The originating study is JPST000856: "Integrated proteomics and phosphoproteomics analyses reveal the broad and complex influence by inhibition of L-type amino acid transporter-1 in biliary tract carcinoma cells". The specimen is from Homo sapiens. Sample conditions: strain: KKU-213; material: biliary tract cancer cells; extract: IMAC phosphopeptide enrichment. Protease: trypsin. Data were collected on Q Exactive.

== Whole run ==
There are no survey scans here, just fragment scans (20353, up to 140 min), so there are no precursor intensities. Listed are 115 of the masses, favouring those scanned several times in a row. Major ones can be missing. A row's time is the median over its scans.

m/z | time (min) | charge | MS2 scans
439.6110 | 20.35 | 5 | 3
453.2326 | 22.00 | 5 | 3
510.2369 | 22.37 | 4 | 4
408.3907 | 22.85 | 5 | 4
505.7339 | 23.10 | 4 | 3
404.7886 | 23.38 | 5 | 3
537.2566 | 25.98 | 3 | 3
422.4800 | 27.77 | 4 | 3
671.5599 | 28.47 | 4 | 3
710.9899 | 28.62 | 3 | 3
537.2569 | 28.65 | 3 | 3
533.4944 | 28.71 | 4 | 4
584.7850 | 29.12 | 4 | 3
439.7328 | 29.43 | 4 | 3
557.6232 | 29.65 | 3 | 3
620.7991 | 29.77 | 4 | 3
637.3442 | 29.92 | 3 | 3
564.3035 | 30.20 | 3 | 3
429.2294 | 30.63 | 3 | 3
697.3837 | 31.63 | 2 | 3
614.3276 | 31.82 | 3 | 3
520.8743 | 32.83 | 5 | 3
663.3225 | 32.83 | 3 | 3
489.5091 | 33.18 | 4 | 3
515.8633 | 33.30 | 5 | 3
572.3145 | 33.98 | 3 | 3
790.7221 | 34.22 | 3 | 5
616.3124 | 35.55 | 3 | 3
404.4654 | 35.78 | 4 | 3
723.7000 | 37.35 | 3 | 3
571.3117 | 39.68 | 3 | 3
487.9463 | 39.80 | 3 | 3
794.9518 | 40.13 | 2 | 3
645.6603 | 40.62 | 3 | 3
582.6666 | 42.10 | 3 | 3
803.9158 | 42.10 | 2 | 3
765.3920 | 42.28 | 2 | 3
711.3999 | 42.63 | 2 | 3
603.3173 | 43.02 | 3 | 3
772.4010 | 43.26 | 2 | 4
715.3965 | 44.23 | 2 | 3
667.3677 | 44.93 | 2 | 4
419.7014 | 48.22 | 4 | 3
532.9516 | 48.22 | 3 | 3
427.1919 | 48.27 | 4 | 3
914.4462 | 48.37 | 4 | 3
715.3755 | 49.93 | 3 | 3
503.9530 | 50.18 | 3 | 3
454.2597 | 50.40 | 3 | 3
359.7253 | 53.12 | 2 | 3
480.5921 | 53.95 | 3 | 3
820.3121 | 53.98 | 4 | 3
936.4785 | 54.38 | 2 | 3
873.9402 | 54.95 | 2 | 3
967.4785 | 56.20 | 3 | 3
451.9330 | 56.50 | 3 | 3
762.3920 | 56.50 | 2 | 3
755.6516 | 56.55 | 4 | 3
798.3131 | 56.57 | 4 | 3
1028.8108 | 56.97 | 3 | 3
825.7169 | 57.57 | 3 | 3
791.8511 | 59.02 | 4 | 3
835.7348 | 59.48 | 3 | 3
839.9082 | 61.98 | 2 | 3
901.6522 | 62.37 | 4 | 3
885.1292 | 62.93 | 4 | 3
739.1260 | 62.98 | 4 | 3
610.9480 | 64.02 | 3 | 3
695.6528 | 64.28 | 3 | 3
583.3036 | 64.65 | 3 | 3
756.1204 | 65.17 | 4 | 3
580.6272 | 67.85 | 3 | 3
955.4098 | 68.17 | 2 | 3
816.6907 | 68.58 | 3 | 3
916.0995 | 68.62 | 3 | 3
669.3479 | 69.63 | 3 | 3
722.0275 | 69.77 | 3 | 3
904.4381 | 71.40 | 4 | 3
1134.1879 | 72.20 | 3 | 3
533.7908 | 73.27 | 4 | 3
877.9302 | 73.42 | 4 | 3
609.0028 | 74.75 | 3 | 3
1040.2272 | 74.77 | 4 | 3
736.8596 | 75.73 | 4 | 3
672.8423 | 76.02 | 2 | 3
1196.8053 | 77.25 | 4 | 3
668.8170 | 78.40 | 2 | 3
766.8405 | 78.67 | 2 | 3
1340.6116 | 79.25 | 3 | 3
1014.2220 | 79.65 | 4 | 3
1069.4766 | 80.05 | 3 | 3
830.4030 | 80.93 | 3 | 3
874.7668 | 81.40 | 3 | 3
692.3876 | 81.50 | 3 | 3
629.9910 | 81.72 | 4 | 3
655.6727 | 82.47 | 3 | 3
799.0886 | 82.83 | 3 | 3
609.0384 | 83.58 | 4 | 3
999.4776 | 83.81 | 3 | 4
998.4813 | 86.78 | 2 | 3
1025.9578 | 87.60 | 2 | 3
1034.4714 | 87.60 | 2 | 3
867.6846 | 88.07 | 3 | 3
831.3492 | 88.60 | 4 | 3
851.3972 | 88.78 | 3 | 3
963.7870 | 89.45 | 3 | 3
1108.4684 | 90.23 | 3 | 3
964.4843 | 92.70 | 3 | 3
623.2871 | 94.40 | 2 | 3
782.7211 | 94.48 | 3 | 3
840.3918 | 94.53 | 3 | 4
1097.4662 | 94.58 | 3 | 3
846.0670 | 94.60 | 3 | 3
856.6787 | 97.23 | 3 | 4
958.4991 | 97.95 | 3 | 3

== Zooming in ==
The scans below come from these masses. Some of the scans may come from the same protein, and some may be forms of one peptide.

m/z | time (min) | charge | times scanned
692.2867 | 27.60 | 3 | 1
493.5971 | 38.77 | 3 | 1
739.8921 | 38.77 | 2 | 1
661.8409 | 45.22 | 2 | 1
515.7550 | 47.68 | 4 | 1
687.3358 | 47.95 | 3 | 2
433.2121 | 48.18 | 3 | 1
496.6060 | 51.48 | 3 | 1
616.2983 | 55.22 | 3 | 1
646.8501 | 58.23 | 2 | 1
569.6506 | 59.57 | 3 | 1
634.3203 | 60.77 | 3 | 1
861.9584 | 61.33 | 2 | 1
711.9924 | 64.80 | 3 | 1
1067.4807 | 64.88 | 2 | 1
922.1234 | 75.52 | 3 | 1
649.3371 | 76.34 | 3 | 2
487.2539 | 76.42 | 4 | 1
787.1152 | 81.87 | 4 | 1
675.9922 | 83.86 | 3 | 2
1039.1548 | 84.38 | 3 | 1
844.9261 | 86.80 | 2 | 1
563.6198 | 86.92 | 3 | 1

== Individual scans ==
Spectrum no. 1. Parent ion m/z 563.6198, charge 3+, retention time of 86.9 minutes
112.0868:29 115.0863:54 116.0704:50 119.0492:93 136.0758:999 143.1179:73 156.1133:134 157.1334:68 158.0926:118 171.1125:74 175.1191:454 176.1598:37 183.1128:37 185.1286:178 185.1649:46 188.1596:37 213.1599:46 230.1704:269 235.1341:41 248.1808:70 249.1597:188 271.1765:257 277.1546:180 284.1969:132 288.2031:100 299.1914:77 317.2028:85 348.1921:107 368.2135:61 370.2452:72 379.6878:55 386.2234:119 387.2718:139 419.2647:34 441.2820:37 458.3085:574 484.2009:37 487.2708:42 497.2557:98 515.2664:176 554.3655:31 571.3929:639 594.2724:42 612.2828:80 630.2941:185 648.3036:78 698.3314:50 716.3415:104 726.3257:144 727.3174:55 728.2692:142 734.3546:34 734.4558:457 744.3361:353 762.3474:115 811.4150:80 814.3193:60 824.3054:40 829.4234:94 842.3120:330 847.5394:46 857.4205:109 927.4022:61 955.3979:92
ID: [TMT6plex]-SS[Phospho]EDNLYLAVLR
Conf.: 95%
Source protein: Isoform 4 of Plectin (PLEC, Q15149-4)
Annotation: {"y1": 175.12, "y2": 288.20, "y3": 387.27, "y4": 458.31, "y5": 571.39, "y6": 734.46, "y7": 847.54, "b1": 317.20, "b2": 484.20, "b4": 728.27, "b5": 842.31, "b6": 955.40, "y1-NH3": 158.09, "y2-NH3": 271.18, "y3-NH3": 370.25, "y4-NH3": 441.28, "y5-NH3": 554.37, "b2-H3PO4": 386.22, "b3-H3PO4": 515.27, "b4-H3PO4": 630.29, "b5-H3PO4": 744.34, "b5-H2O": 824.31, "b6-H3PO4": 857.42, "a5": 814.32, "a6": 927.40, "AV-CO internal": 143.12, "LA-CO internal": 157.13, "AV internal": 171.11, "LA internal": 185.13, "VL-CO internal": 185.16, "VL internal": 213.16, "LY-CO internal": 249.16, "LY internal": 277.15, "LAV internal": 284.20, "YLA internal": 348.19, "Imm-R-NH3": 112.09, "Imm-Y": 136.08, "intact tag": 230.17}

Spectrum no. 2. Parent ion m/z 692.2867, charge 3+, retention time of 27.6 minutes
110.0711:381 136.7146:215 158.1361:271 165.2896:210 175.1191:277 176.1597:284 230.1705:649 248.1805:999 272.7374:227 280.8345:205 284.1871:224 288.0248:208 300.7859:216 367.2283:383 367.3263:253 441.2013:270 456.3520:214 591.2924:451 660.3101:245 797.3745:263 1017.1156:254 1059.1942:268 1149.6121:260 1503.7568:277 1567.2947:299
ID: no confident match

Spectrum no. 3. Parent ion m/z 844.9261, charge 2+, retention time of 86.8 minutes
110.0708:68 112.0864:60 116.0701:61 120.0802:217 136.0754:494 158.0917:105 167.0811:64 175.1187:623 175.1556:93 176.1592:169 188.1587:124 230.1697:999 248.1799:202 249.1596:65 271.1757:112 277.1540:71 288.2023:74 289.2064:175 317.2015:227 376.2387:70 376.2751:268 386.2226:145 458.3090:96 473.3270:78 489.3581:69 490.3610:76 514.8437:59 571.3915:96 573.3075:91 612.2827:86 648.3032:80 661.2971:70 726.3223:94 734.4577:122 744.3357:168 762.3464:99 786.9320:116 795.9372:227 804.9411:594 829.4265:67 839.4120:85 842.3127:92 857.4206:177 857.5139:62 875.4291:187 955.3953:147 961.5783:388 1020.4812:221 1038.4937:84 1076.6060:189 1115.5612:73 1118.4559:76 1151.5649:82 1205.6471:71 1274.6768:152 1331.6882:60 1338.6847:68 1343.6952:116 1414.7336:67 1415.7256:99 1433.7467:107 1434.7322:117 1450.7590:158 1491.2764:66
Same neutral mass as scan 1, at another charge and at about the same time. Shared peaks include scan 1's b1, b5, b6, y1, y2, y4, y5 and y6.
ID: [TMT6plex]-SS[Phospho]EDNLYLAVLR
Conf.: 99%
Source protein: Isoform 4 of Plectin (PLEC, Q15149-4)
Annotation: {"y1": 175.12, "y2": 288.20, "y4": 458.31, "y5": 571.39, "y6": 734.46, "y8": 961.58, "y9": 1076.61, "y10": 1205.65, "b1": 317.20, "b5": 842.31, "b6": 955.40, "b7": 1118.46, "y1-NH3": 158.09, "y2-NH3": 271.18, "y11-H3PO4": 1274.68, "b2-H3PO4": 386.22, "b5-H3PO4": 744.34, "b6-H3PO4": 857.42, "b7-H3PO4": 1020.48, "a1": 289.21, "prec-H3PO4++": 795.94, "LY-CO internal": 249.16, "LY internal": 277.15, "Imm-R-NH3": 112.09, "Imm-Y": 136.08, "intact tag": 230.17}

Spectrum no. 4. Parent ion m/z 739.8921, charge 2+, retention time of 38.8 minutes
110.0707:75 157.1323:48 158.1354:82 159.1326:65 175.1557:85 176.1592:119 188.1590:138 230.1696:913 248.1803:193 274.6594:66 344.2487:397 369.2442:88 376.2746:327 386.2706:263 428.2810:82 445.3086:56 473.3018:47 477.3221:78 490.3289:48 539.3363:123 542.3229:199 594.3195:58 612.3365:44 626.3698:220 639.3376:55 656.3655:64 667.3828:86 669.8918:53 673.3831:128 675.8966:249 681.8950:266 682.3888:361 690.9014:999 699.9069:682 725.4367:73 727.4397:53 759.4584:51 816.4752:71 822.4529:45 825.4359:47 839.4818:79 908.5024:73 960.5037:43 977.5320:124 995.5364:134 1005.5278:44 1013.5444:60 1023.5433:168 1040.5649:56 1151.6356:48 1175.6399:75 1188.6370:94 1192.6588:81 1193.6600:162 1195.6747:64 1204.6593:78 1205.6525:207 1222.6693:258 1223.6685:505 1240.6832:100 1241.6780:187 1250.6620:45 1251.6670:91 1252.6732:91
ID: [TMT6plex]-RSS[Phospho]NVSYK[TMT6plex]
Conf.: 98%
Source protein: Cation-independent mannose-6-phosphate receptor (IGF2R, P11717)
Annotation: {"y1": 376.27, "y2": 539.34, "y3": 626.37, "y4": 725.44, "y5": 839.48, "b1": 386.27, "b2": 473.30, "y5-NH3": 822.45, "y6-H3PO4": 908.50, "y7-H3PO4": 995.54, "b3-H3PO4": 542.32, "b4-H3PO4": 656.37, "b7-H3PO4": 1005.53, "a2": 445.31, "prec-H3PO4++": 690.90, "intact tag": 230.17}

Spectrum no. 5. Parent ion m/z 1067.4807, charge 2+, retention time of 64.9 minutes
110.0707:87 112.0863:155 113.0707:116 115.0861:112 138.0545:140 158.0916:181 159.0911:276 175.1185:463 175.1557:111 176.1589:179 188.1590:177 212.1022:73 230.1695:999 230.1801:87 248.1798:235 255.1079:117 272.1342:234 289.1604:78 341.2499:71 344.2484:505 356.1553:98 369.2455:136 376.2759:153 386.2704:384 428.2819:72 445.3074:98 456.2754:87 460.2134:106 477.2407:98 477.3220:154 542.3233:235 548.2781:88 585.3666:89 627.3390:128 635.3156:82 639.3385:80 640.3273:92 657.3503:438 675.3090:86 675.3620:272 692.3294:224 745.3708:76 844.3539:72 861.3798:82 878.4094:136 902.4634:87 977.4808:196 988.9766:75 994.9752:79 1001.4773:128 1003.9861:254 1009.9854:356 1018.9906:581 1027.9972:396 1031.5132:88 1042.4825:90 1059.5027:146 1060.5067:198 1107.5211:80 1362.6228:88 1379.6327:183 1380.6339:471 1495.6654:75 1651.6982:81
ID: [TMT6plex]-RSS[Phospho]DSWEVWGSASTNR
Conf.: 90%
Next best: [TMT6plex]-RS[Phospho]SDSWEVWGSASTNR 10%
Source protein: ADP-ribosylation factor GTPase-activating protein 1 (ARFGAP1, Q8N6T3)
Annotation (top candidate): {"y1": 175.12, "y2": 289.16, "y4": 477.24, "y5": 548.28, "y6": 635.32, "y7": 692.33, "y8": 878.41, "y9": 977.48, "y12": 1379.63, "b1": 386.27, "y1-NH3": 158.09, "y2-NH3": 272.13, "y4-NH3": 460.21, "y7-NH3": 675.31, "y8-NH3": 861.38, "b2-NH3": 456.28, "b3-H3PO4": 542.32, "b4-H3PO4": 657.35, "b7-H3PO4": 1059.50, "a2": 445.31, "Imm-R-NH3": 112.09, "Imm-W": 159.09, "intact tag": 230.17}

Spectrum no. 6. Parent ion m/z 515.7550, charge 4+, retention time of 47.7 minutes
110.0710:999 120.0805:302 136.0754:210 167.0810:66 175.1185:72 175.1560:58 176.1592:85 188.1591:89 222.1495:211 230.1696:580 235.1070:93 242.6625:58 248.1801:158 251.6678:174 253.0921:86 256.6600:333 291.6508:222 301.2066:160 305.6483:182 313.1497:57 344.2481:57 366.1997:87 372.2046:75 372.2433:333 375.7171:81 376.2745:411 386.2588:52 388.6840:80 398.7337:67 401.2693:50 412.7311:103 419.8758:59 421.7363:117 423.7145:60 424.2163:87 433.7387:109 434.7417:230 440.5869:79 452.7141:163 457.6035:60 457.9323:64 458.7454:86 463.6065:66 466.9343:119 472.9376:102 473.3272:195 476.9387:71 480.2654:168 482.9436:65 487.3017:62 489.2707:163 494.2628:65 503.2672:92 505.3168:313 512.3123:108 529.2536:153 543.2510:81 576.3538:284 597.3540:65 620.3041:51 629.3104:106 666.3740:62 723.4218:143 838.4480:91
ID: [TMT6plex]-GRS[Phospho]PSQYHDFAEK[TMT6plex]
Conf.: 99%
Source protein: Transcription factor 20 (TCF20, Q9UGU0)
Annotation: {"y1": 376.27, "y2": 505.32, "y3": 576.35, "y4": 723.42, "y5": 838.45, "b2++": 222.15, "b3++": 305.65, "b7++": 543.25, "y2-H2O": 487.30, "b3-H3PO4": 512.31, "b3-H3PO4++": 256.66, "b5-H2O++": 388.68, "b6-H3PO4++": 412.73, "b6-H2O++": 452.71, "b7-H3PO4++": 494.26, "b9-H3PO4++": 620.30, "HD internal": 253.09, "PSQ internal": 313.15, "Imm-H": 110.07, "Imm-F": 120.08, "Imm-Y": 136.08, "intact tag": 230.17}

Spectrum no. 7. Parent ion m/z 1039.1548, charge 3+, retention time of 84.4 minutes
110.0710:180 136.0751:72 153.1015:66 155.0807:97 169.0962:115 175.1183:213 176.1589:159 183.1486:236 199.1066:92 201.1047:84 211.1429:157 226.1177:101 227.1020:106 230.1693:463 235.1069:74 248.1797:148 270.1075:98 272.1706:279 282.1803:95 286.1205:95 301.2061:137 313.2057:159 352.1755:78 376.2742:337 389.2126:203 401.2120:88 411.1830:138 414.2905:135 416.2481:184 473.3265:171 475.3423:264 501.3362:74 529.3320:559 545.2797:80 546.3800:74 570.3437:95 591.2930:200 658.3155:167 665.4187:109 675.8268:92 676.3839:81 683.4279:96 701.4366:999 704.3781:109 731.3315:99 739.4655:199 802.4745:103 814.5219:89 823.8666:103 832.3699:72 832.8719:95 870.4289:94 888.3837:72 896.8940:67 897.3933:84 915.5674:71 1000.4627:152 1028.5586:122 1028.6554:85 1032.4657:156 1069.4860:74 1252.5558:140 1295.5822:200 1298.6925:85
ID: [TMT6plex]-ALSS[Phospho]LHGDDQDS[Phospho]EDEVLTIPEVK[TMT6plex]
Conf.: 75%
Next best: [TMT6plex]-ALS[Phospho]SLHGDDQDS[Phospho]EDEVLTIPEVK[TMT6plex] 25%
Source protein: Cation-independent mannose-6-phosphate receptor (IGF2R, P11717)
Annotation (top candidate): {"y1": 376.27, "y2": 475.34, "y4": 701.44, "y5": 814.52, "y6": 915.57, "y7": 1028.66, "b1": 301.21, "b2": 414.29, "b4-H3PO4": 570.34, "b5-H3PO4": 683.43, "b11-H3PO4++": 675.83, "a3": 473.33, "Imm-H": 110.07, "intact tag": 230.17}

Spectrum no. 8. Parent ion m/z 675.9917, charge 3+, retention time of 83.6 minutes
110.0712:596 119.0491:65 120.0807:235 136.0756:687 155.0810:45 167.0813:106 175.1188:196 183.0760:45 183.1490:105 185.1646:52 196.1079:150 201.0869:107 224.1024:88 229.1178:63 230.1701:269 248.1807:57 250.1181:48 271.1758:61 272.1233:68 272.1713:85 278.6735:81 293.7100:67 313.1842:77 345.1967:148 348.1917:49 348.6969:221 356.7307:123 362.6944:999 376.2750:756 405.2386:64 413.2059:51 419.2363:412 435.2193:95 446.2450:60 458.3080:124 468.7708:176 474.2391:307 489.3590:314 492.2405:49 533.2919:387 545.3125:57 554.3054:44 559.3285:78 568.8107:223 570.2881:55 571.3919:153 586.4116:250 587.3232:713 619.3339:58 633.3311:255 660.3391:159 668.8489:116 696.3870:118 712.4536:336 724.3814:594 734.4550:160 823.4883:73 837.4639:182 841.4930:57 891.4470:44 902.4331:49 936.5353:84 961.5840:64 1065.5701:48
Against scan 3, this peptide measures about 337.12 Da heavier. Shared peaks include scan 3's y1, y4, y5, y6 and y8.
ID: [TMT6plex]-RTS[Phospho]S[Phospho]EDNLYLAVLR
Conf.: 60%
Next best: [TMT6plex]-RT[Phospho]SS[Phospho]EDNLYLAVLR 25%; anything else 15%
Source protein: Isoform 4 of Plectin (PLEC, Q15149-4)
Annotation (top candidate): {"y1": 175.12, "y4": 458.31, "y5": 571.39, "y6": 734.46, "y8": 961.58, "y2-NH3": 271.18, "b3-H3PO4++": 278.67, "Imm-Y": 136.08, "intact tag": 230.17}

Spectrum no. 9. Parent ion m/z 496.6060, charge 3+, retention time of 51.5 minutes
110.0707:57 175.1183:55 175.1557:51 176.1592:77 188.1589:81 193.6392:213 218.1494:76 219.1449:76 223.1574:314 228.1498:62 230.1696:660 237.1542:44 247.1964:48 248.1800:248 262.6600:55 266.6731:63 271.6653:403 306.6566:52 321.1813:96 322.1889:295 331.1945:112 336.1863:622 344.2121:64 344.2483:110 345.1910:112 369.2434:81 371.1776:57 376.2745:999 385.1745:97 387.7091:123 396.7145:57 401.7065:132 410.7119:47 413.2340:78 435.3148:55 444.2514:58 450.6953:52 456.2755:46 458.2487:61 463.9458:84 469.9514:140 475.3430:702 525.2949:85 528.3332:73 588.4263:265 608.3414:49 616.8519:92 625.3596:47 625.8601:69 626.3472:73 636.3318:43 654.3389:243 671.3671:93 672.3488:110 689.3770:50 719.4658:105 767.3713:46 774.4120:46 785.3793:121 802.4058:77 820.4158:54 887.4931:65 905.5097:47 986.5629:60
ID: [TMT6plex]-RSS[Phospho]EMLVK[TMT6plex]
Conf.: 90%
Next best: [TMT6plex]-RS[Phospho]SEMLVK[TMT6plex] 5%
Source protein: Kinesin light chain 2 (KLC2, Q9H0B6)
Annotation (top candidate): {"y1": 376.27, "y2": 475.34, "y3": 588.43, "y4": 719.47, "b1++": 193.64, "b2++": 237.15, "b4++": 385.17, "b5++": 450.70, "b2-NH3": 456.28, "b2-H2O++": 228.15, "b3-H3PO4++": 271.67, "b4-H3PO4": 671.37, "b4-H3PO4++": 336.19, "b5-H3PO4": 802.41, "b5-H3PO4++": 401.71, "b6-H3PO4++": 458.25, "prec-H3PO4+++": 463.95, "intact tag": 230.17}

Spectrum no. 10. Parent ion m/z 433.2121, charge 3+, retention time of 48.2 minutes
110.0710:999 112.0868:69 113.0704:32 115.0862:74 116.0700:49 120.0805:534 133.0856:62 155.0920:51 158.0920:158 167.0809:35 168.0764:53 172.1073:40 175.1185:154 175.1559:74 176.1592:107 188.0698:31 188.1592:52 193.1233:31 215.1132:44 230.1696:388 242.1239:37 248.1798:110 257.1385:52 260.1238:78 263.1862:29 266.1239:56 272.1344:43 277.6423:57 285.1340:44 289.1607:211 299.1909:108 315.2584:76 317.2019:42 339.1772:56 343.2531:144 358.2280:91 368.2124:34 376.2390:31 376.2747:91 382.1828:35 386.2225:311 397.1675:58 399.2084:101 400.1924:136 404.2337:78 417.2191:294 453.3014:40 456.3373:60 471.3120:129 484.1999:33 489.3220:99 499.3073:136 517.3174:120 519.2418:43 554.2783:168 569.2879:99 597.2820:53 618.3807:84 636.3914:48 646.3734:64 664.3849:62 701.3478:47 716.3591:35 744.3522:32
ID: [TMT6plex]-SS[Phospho]LFHQGGR
Conf.: 70%
Next best: [TMT6plex]-S[Phospho]SLFHQGGR 25%
Source protein: Nucleoporin Nup43 (NUP43, Q8NFH3)
Annotation (top candidate): {"y1": 175.12, "y3": 289.16, "y4": 417.22, "y5": 554.28, "y5++": 277.64, "y6": 701.35, "b1": 317.20, "b2": 484.20, "b3": 597.28, "b4": 744.35, "y1-NH3": 158.09, "y2-NH3": 215.11, "y3-NH3": 272.13, "y4-NH3": 400.19, "y7-NH3++": 399.21, "b2-H3PO4": 386.22, "b3-H3PO4": 499.31, "b4-H3PO4": 646.37, "a3": 569.29, "a4": 716.36, "FH-CO internal": 257.14, "HQ internal": 266.12, "FH internal": 285.13, "Imm-H": 110.07, "Imm-R-NH3": 112.09, "Imm-F": 120.08, "intact tag": 230.17}

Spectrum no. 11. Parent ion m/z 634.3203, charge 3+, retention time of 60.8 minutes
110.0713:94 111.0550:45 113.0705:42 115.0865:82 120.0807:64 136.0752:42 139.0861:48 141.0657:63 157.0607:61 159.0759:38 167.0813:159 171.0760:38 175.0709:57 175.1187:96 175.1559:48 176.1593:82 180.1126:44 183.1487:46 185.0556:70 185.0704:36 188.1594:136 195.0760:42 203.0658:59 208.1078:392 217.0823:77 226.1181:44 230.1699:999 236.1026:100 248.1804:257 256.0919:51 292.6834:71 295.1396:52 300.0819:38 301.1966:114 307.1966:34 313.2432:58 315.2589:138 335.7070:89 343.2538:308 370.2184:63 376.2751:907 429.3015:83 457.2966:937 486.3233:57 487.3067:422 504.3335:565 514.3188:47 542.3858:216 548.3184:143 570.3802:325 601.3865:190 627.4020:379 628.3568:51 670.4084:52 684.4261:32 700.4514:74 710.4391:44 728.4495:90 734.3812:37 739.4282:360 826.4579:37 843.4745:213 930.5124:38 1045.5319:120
ID: [TMT6plex]-LNLGGGGC[Carbamidomethyl]SEPRSPDR
Conf.: 55%
Next best: anything else 45%
Source protein: Isoform 2 of Mitochondrial carrier protein SCaMC-3L (SLC25A41, Q8N5S1-2), if the peptide is right
Annotation: {"y1": 175.12, "b1": 343.25, "b2": 457.30, "b3": 570.38, "b4": 627.40, "b5": 684.43, "b9": 1045.53, "a1": 315.26, "a2": 429.30, "a3": 542.39, "intact tag": 230.17}

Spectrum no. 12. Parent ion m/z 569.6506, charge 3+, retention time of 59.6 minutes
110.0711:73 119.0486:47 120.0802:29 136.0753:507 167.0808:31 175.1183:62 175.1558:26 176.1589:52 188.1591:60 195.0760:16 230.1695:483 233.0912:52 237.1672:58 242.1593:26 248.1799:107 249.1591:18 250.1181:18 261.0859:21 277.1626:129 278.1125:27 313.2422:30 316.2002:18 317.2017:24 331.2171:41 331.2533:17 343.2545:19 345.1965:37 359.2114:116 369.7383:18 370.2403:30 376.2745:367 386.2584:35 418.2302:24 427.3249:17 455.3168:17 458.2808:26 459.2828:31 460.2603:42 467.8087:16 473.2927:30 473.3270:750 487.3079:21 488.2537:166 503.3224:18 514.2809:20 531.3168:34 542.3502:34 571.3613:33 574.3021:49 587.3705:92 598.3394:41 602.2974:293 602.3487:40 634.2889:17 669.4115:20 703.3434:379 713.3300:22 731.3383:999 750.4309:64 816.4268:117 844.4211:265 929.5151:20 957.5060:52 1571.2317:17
ID: [TMT6plex]-EENEIIYNPK[TMT6plex]
Conf.: 99%
Source protein: Splicing factor 3A subunit 3 (SF3A3, Q12874)
Annotation: {"y1": 376.27, "y2": 473.33, "y2++": 237.17, "y3": 587.37, "y4": 750.43, "b1": 359.21, "b2": 488.25, "b3": 602.30, "b4": 731.34, "b5": 844.42, "b6": 957.51, "y2-H2O": 455.32, "b4-H2O": 713.33, "a1": 331.22, "a2": 460.26, "a3": 574.30, "a4": 703.34, "a5": 816.43, "a6": 929.52, "YN-CO internal": 250.12, "YN internal": 278.11, "Imm-Y": 136.08, "intact tag": 230.17}

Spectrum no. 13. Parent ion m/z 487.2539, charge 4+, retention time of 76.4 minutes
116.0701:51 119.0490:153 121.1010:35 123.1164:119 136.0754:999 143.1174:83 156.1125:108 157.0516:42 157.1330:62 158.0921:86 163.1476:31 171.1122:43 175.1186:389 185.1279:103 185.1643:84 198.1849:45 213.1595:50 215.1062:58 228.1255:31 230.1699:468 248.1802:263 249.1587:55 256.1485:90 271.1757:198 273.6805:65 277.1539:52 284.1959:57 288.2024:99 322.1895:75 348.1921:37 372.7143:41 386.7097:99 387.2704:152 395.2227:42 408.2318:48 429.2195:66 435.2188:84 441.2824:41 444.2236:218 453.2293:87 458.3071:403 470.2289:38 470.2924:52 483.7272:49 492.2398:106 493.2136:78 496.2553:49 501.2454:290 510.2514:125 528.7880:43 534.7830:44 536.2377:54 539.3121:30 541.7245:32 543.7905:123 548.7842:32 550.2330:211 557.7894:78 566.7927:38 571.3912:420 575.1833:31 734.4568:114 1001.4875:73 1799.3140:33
Against scan 3, this peptide measures about 257.15 Da heavier. Recurring here: scan 3's y1, y2, y4, y5 and y6.
ID: [TMT6plex]-RTSS[Phospho]EDNLYLAVLR
Conf.: 55%
Next best: [TMT6plex]-RTS[Phospho]SEDNLYLAVLR 35%; [TMT6plex]-RT[Phospho]SSEDNLYLAVLR 5%
Source protein: Isoform 4 of Plectin (PLEC, Q15149-4)
Annotation (top candidate): {"y1": 175.12, "y2": 288.20, "y3": 387.27, "y4": 458.31, "y5": 571.39, "y6": 734.46, "b6++": 493.21, "b7++": 550.23, "y1-NH3": 158.09, "y2-NH3": 271.18, "y4-NH3": 441.28, "b2-NH3": 470.29, "b4-H3PO4++": 322.19, "b5-H3PO4++": 386.71, "b6-H3PO4++": 444.22, "b7-H3PO4": 1001.49, "b7-H3PO4++": 501.25, "b7-NH3++": 541.72, "b8-H3PO4++": 557.79, "AV-CO internal": 143.12, "LA-CO internal": 157.13, "AV internal": 171.11, "LA internal": 185.13, "VL-CO internal": 185.16, "VL internal": 213.16, "LY-CO internal": 249.16, "LY internal": 277.15, "LAV internal": 284.20, "YLA internal": 348.19, "Imm-Y": 136.08, "intact tag": 230.17}

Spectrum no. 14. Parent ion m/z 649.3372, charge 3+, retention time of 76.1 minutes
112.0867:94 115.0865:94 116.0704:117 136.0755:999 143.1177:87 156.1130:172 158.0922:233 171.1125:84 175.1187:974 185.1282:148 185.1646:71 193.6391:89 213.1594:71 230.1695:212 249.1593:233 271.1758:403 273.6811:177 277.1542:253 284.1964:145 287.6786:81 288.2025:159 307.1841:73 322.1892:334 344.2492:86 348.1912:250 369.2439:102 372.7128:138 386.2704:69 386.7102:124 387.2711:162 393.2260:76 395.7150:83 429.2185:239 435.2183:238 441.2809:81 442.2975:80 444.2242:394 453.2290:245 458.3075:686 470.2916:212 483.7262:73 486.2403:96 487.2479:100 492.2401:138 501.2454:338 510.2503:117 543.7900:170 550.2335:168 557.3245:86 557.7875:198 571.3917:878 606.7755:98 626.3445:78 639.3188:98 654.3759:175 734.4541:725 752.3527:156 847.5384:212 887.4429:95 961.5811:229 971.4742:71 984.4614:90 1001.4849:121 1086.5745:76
Against scan 3, this peptide measures about 257.15 Da heavier. Recurring here: that scan's y1, y2, y4, y5, y6 and y8.
ID: [TMT6plex]-RTSS[Phospho]EDNLYLAVLR
Conf.: 95%
Source protein: Isoform 4 of Plectin (PLEC, Q15149-4)
Annotation: {"y1": 175.12, "y2": 288.20, "y3": 387.27, "y4": 458.31, "y5": 571.39, "y6": 734.45, "y7": 847.54, "y8": 961.58, "b1": 386.27, "b1++": 193.64, "b3++": 287.68, "b7++": 550.23, "b8++": 606.78, "y1-NH3": 158.09, "y2-NH3": 271.18, "y4-NH3": 441.28, "b2-NH3": 470.29, "b3-NH3": 557.32, "b4-H3PO4++": 322.19, "b5-H3PO4++": 386.71, "b6-H3PO4": 887.44, "b6-H3PO4++": 444.22, "b7-H3PO4": 1001.48, "b7-H3PO4++": 501.25, "b8-H3PO4++": 557.79, "b9-H3PO4++": 639.32, "AV-CO internal": 143.12, "AV internal": 171.11, "LA internal": 185.13, "VL-CO internal": 185.16, "VL internal": 213.16, "LY-CO internal": 249.16, "LY internal": 277.15, "LAV internal": 284.20, "YLA internal": 348.19, "Imm-R-NH3": 112.09, "Imm-Y": 136.08, "intact tag": 230.17}

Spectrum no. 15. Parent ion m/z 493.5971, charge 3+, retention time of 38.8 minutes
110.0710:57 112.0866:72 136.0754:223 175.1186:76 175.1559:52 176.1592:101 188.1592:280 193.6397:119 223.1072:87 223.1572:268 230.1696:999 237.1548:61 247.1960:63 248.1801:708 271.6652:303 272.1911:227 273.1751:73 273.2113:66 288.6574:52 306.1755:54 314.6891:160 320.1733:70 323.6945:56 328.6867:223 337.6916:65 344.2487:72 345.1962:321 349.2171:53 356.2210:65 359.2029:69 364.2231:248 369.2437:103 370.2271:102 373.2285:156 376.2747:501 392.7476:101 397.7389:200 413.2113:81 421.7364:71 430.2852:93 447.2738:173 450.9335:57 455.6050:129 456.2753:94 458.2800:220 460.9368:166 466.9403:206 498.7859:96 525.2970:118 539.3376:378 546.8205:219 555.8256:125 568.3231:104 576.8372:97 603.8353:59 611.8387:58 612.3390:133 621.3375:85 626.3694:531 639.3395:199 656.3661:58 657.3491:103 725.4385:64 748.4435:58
The same neutral mass as scan 4, in a different charge state and at about the same time. The peaks in common include that scan's y1, y2, y3 and y4.
ID: [TMT6plex]-RSS[Phospho]NVSYK[TMT6plex]
Conf.: 95%
Next best: [TMT6plex]-RS[Phospho]SNVSYK[TMT6plex] 5%
Source protein: Cation-independent mannose-6-phosphate receptor (IGF2R, P11717)
Annotation (top candidate): {"y1": 376.27, "y2": 539.34, "y3": 626.37, "y4": 725.44, "b1++": 193.64, "b2++": 237.15, "b2-NH3": 456.28, "b3-H3PO4++": 271.67, "b4-H3PO4": 656.37, "b4-H3PO4++": 328.69, "b6-H3PO4++": 421.74, "prec-H3PO4+++": 460.94, "Imm-R-NH3": 112.09, "Imm-Y": 136.08, "intact tag": 230.17}

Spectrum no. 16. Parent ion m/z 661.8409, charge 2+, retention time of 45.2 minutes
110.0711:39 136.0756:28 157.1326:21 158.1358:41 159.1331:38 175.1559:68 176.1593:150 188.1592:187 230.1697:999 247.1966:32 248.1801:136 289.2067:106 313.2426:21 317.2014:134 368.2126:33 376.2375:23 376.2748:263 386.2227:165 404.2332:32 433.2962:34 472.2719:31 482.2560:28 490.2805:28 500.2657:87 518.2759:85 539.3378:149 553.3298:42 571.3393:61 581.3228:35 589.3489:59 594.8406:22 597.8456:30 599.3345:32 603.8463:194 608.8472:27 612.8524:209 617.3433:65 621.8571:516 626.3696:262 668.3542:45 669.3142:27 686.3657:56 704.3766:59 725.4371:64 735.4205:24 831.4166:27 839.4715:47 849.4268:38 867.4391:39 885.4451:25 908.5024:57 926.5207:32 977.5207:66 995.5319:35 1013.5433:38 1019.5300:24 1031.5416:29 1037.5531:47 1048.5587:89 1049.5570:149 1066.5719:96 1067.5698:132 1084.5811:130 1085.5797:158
Relative to scan 15, the neutral mass is about 156.10 Da lighter. The peaks in common include that scan's y1, y2, y3 and y4.
ID: [TMT6plex]-SS[Phospho]NVSYK[TMT6plex]
Conf.: 80%
Next best: [TMT6plex]-SSNVS[Phospho]YK[TMT6plex] 15%
Source protein: Cation-independent mannose-6-phosphate receptor (IGF2R, P11717)
Annotation (top candidate): {"y1": 376.27, "y2": 539.34, "y3": 626.37, "y4": 725.44, "b1": 317.20, "y6-H3PO4": 908.50, "b2-H3PO4": 386.22, "b3-H3PO4": 500.27, "b4-H3PO4": 599.33, "b5-H3PO4": 686.37, "b6-H3PO4": 849.43, "a1": 289.21, "prec-H3PO4++": 612.85, "Imm-Y": 136.08, "intact tag": 230.17}

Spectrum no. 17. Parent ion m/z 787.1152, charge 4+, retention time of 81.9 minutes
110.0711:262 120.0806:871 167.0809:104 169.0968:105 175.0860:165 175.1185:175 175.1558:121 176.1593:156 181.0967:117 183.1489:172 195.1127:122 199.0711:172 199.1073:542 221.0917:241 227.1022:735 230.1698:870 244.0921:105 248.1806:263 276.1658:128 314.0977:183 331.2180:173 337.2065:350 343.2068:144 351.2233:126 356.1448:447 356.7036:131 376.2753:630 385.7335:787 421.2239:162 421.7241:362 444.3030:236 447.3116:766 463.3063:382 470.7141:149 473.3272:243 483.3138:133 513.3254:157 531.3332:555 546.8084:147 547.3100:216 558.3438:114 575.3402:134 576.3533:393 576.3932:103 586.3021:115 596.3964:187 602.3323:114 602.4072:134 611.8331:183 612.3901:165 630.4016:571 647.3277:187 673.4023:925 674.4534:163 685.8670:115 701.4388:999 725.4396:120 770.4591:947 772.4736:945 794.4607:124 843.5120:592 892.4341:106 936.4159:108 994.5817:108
ID: unidentified

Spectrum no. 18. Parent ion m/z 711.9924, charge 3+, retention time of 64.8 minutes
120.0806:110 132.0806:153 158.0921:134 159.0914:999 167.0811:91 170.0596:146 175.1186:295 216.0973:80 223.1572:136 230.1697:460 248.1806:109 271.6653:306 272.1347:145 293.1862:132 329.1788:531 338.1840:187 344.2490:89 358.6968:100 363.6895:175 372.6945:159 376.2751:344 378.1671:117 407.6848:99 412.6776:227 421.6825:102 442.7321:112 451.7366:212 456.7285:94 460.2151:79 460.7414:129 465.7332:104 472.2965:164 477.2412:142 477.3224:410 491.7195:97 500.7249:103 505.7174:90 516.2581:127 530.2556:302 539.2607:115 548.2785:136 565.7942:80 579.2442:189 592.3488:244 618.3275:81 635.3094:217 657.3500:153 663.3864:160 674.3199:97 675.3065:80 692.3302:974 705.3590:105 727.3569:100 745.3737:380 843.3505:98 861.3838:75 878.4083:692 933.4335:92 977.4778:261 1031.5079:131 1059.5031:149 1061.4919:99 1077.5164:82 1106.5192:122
Same neutral mass as scan 5, at another charge and at about the same time. The peaks in common include that scan's y1, y4, y5, y6, y7, y8 and y9.
ID: [TMT6plex]-RSS[Phospho]DSWEVWGSASTNR
Conf.: 65%
Next best: [TMT6plex]-RS[Phospho]SDSWEVWGSASTNR 30%
Source protein: ADP-ribosylation factor GTPase-activating protein 1 (ARFGAP1, Q8N6T3)
Annotation (top candidate): {"y1": 175.12, "y4": 477.24, "y5": 548.28, "y6": 635.31, "y7": 692.33, "y8": 878.41, "y9": 977.48, "y10": 1106.52, "b4++": 378.17, "b5++": 421.68, "b7++": 579.24, "y1-NH3": 158.09, "y2-NH3": 272.13, "y4-NH3": 460.22, "y7-H2O": 674.32, "y7-NH3": 675.31, "y8-NH3": 861.38, "b3-H3PO4++": 271.67, "b4-H3PO4": 657.35, "b4-H3PO4++": 329.18, "b5-H3PO4++": 372.69, "b5-H2O++": 412.68, "b6-H3PO4++": 465.73, "b6-H2O++": 505.72, "b7-H3PO4": 1059.50, "b7-H3PO4++": 530.26, "TN internal": 216.10, "Imm-W": 159.09, "intact tag": 230.17}

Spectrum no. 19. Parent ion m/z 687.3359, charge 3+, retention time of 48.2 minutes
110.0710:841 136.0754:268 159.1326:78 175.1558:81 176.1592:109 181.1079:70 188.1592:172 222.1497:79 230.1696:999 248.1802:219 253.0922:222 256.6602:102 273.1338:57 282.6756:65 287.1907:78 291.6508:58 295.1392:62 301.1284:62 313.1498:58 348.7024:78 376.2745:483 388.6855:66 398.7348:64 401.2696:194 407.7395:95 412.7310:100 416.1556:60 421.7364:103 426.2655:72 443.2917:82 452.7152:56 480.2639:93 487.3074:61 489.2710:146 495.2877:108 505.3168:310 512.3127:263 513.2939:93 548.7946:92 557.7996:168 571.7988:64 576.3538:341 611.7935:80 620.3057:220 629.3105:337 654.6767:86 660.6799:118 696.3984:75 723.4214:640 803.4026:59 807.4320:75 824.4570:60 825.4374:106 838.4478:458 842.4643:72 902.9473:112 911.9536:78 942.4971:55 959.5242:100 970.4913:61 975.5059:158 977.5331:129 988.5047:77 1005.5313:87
Same neutral mass as scan 6, in a different charge state. Recurring here: that scan's b2++, y1, y2, y3, y4 and y5.
ID: [TMT6plex]-GRS[Phospho]PSQYHDFAEK[TMT6plex]
Conf.: 90%
Next best: [TMT6plex]-GRSPS[Phospho]QYHDFAEK[TMT6plex] 10%
Source protein: Transcription factor 20 (TCF20, Q9UGU0)
Annotation (top candidate): {"y1": 376.27, "y2": 505.32, "y3": 576.35, "y4": 723.42, "y5": 838.45, "y6": 975.51, "b1": 287.19, "b2": 443.29, "b2++": 222.15, "y2-H2O": 487.31, "b2-NH3": 426.27, "b3-H3PO4": 512.31, "b3-H3PO4++": 256.66, "b5-H3PO4": 696.40, "b5-H3PO4++": 348.70, "b5-H2O++": 388.69, "b6-H3PO4": 824.46, "b6-H3PO4++": 412.73, "b6-H2O++": 452.72, "b9-H3PO4++": 620.31, "prec-H3PO4+++": 654.68, "HD internal": 253.09, "YH-CO internal": 273.13, "PSQ-H2O internal": 295.14, "YH internal": 301.13, "PSQ internal": 313.15, "YHD internal": 416.16, "Imm-H": 110.07, "Imm-Y": 136.08, "intact tag": 230.17}

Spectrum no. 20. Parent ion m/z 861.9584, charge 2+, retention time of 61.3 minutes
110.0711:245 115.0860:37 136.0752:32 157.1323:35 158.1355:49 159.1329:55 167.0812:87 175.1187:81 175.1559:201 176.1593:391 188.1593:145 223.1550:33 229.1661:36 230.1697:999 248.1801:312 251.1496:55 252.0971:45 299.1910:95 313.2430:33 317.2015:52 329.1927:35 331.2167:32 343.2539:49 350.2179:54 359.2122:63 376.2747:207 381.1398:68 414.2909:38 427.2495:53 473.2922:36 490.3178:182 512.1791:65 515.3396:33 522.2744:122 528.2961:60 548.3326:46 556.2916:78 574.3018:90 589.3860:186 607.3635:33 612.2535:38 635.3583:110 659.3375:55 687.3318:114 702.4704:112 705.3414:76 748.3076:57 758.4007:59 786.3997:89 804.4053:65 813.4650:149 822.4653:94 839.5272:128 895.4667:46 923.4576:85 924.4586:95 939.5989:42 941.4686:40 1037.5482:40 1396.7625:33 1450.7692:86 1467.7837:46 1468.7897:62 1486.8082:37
ID: [TMT6plex]-S[Phospho]QEMVHLVNK[TMT6plex]
Conf.: 99%
Source protein: CD44 antigen (CD44, P16070)
Annotation: {"y1": 376.27, "y2": 490.32, "y3": 589.39, "y4": 702.47, "y5": 839.53, "y2-NH3": 473.29, "b2-H3PO4": 427.25, "b3-H3PO4": 556.29, "b4-H3PO4": 687.33, "b5-H3PO4": 786.40, "b6-H3PO4": 923.46, "VHL internal": 350.22, "Imm-H": 110.07, "intact tag": 230.17, "b6-H3PO4 13C": 924.46}

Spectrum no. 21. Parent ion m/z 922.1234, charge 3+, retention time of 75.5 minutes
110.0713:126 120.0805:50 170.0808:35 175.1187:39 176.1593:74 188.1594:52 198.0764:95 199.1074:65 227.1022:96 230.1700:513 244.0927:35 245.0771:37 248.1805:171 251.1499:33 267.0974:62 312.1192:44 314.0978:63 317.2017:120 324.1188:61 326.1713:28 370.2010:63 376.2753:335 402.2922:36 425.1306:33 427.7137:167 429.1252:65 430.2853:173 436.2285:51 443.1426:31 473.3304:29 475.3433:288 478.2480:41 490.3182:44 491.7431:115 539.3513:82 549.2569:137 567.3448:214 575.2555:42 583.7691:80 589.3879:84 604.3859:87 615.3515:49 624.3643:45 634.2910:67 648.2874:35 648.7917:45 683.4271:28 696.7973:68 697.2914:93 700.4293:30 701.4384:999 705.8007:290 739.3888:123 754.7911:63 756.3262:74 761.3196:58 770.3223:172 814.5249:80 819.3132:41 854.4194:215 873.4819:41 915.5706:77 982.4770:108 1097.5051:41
ID: [TMT6plex]-SLHGDDQDS[Phospho]EDEVLTIPEVK[TMT6plex]
Conf.: 99%
Source protein: Cation-independent mannose-6-phosphate receptor (IGF2R, P11717)
Annotation: {"y1": 376.28, "y2": 475.34, "y3": 604.39, "y4": 701.44, "y5": 814.52, "y6": 915.57, "b1": 317.20, "b2": 430.29, "b3": 567.34, "b4": 624.36, "b5": 739.39, "b5++": 370.20, "b6": 854.42, "b6++": 427.71, "b7": 982.48, "b7++": 491.74, "b8": 1097.51, "b8++": 549.26, "b11++": 754.79, "b12++": 819.31, "y4-H2O": 683.43, "b9-H3PO4++": 583.77, "b10-H3PO4++": 648.29, "b11-H3PO4++": 705.80, "b12-H3PO4++": 770.32, "a2": 402.29, "a3": 539.35, "PE-CO internal": 199.11, "PE internal": 227.10, "DQ internal": 244.09, "ED internal": 245.08, "LH internal": 251.15, "PEV internal": 326.17, "Imm-H": 110.07, "intact tag": 230.17, "b10-H3PO4++ 13C": 648.79}

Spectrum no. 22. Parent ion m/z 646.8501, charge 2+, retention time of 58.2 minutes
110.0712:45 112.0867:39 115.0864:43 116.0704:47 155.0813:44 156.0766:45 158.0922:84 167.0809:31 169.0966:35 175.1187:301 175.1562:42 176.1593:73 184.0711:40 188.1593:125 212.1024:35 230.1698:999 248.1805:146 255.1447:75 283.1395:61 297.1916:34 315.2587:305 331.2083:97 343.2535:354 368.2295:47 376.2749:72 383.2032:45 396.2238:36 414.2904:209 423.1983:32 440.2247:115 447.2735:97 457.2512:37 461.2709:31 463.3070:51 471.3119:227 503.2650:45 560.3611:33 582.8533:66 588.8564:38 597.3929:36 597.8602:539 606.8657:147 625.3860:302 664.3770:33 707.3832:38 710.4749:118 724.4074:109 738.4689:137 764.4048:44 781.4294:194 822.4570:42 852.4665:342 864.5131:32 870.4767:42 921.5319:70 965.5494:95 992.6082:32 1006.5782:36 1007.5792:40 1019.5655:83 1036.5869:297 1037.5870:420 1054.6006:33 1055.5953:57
ID: [TMT6plex]-IAGPGLGS[Phospho]GVR
Conf.: 99%
Source protein: Filamin-B (FLNB, O75369)
Annotation: {"y1": 175.12, "y3": 331.21, "b1": 343.25, "b2": 414.29, "b3": 471.31, "b5": 625.39, "b6": 738.47, "y1-NH3": 158.09, "y5-H3PO4": 457.25, "y8-H3PO4": 724.41, "y9-H3PO4": 781.43, "y10-H3PO4": 852.47, "b8-H3PO4": 864.51, "b9-H3PO4": 921.53, "a1": 315.26, "a5": 597.39, "a6": 710.47, "prec-H3PO4++": 597.86, "GP internal": 155.08, "GPG internal": 212.10, "AGPG internal": 283.14, "Imm-R-NH3": 112.09, "intact tag": 230.17}

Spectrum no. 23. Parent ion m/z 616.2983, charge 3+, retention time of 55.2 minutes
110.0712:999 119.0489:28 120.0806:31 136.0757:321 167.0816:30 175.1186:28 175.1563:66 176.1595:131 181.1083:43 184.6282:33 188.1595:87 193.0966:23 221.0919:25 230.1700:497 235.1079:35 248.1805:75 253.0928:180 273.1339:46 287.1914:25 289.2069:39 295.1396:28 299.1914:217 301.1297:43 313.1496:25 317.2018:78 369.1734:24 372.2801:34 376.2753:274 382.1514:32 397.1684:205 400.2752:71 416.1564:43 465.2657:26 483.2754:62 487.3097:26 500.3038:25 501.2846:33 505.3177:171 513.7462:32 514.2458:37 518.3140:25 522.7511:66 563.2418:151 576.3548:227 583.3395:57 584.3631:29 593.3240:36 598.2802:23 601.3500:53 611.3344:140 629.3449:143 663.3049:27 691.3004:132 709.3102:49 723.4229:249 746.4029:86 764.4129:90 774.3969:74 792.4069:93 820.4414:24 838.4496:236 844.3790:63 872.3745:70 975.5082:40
Compared with scan 19, this peptide measures about 213.11 Da lighter. Shared peaks include that scan's y1, y2, y3, y4, y5 and y6.
ID: [TMT6plex]-S[Phospho]PSQYHDFAEK[TMT6plex]
Conf.: 98%
Source protein: Transcription factor 20 (TCF20, Q9UGU0)
Annotation: {"y1": 376.28, "y2": 505.32, "y3": 576.35, "y4": 723.42, "y5": 838.45, "y6": 975.51, "b1": 397.17, "b4": 709.31, "b5": 872.37, "y2-H2O": 487.31, "y5-H2O": 820.44, "b3-H3PO4": 483.28, "b3-H2O": 563.24, "b4-H3PO4": 611.33, "b4-H2O": 691.30, "b5-H3PO4": 774.40, "b7-H3PO4++": 513.75, "a1": 369.17, "a5": 844.38, "HD internal": 253.09, "YH-CO internal": 273.13, "PSQ-H2O internal": 295.14, "YH internal": 301.13, "PSQ internal": 313.15, "YHD internal": 416.16, "Imm-H": 110.07, "Imm-F": 120.08, "Imm-Y": 136.08, "intact tag": 230.17, "b7-H3PO4++ 13C": 514.25}

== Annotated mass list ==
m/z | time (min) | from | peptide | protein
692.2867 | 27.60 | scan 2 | unlabelled | -
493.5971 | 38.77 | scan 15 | [TMT6plex]-RSS[Phospho]NVSYK[TMT6plex] (site uncertain) | IGF2R
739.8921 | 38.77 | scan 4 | [TMT6plex]-RSS[Phospho]NVSYK[TMT6plex] | IGF2R
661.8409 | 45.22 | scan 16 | [TMT6plex]-SS[Phospho]NVSYK[TMT6plex] (site uncertain) | IGF2R
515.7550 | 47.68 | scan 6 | [TMT6plex]-GRS[Phospho]PSQYHDFAEK[TMT6plex] | TCF20
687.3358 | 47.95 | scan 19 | [TMT6plex]-GRS[Phospho]PSQYHDFAEK[TMT6plex] (site uncertain) | TCF20
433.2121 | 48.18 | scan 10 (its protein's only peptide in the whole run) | [TMT6plex]-SS[Phospho]LFHQGGR (site uncertain) | NUP43 (rests on one peptide)
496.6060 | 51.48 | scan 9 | [TMT6plex]-RSS[Phospho]EMLVK[TMT6plex] (site uncertain) | KLC2
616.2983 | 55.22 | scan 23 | [TMT6plex]-S[Phospho]PSQYHDFAEK[TMT6plex] | TCF20
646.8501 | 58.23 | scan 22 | [TMT6plex]-IAGPGLGS[Phospho]GVR | FLNB
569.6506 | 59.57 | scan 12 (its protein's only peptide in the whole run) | [TMT6plex]-EENEIIYNPK[TMT6plex] | SF3A3 (rests on one peptide)
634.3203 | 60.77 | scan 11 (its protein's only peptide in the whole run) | [TMT6plex]-LNLGGGGC[Carbamidomethyl]SEPRSPDR (uncertain) | SLC25A41, if the peptide is right (rests on one peptide)
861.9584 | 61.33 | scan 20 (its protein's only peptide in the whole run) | [TMT6plex]-S[Phospho]QEMVHLVNK[TMT6plex] | CD44 (rests on one peptide)
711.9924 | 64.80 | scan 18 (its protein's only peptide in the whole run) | [TMT6plex]-RSS[Phospho]DSWEVWGSASTNR (site uncertain) | ARFGAP1 (rests on one peptide)
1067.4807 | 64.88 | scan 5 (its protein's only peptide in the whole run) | [TMT6plex]-RSS[Phospho]DSWEVWGSASTNR (site uncertain) | ARFGAP1 (rests on one peptide)
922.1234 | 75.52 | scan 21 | [TMT6plex]-SLHGDDQDS[Phospho]EDEVLTIPEVK[TMT6plex] | IGF2R
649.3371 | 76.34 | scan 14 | [TMT6plex]-RTSS[Phospho]EDNLYLAVLR | PLEC
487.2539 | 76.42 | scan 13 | [TMT6plex]-RTSS[Phospho]EDNLYLAVLR (site uncertain) | PLEC
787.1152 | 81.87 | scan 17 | unlabelled | -
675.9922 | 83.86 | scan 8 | [TMT6plex]-RTS[Phospho]S[Phospho]EDNLYLAVLR (site uncertain) | PLEC
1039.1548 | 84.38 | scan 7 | [TMT6plex]-ALSS[Phospho]LHGDDQDS[Phospho]EDEVLTIPEVK[TMT6plex] (site uncertain) | IGF2R
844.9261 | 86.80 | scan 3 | [TMT6plex]-SS[Phospho]EDNLYLAVLR | PLEC
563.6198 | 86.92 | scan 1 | [TMT6plex]-SS[Phospho]EDNLYLAVLR | PLEC

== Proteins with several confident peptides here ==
- Scans 1, 3, 8, 13 and 14: 2 peptides of Isoform 4 of Plectin (PLEC, Q15149-4). These scans cover residues 18-31 of its 4547 residues.
- Scans 4, 7, 15, 16 and 21: 4 peptides of Cation-independent mannose-6-phosphate receptor (IGF2R, P11717). These scans cover residues 2345-2352 and 2398-2420 of its 2491 residues.
- Scans 6, 19 and 23: 2 peptides of Transcription factor 20 (TCF20, Q9UGU0). These scans cover residues 1003-1015 of its 1960 residues.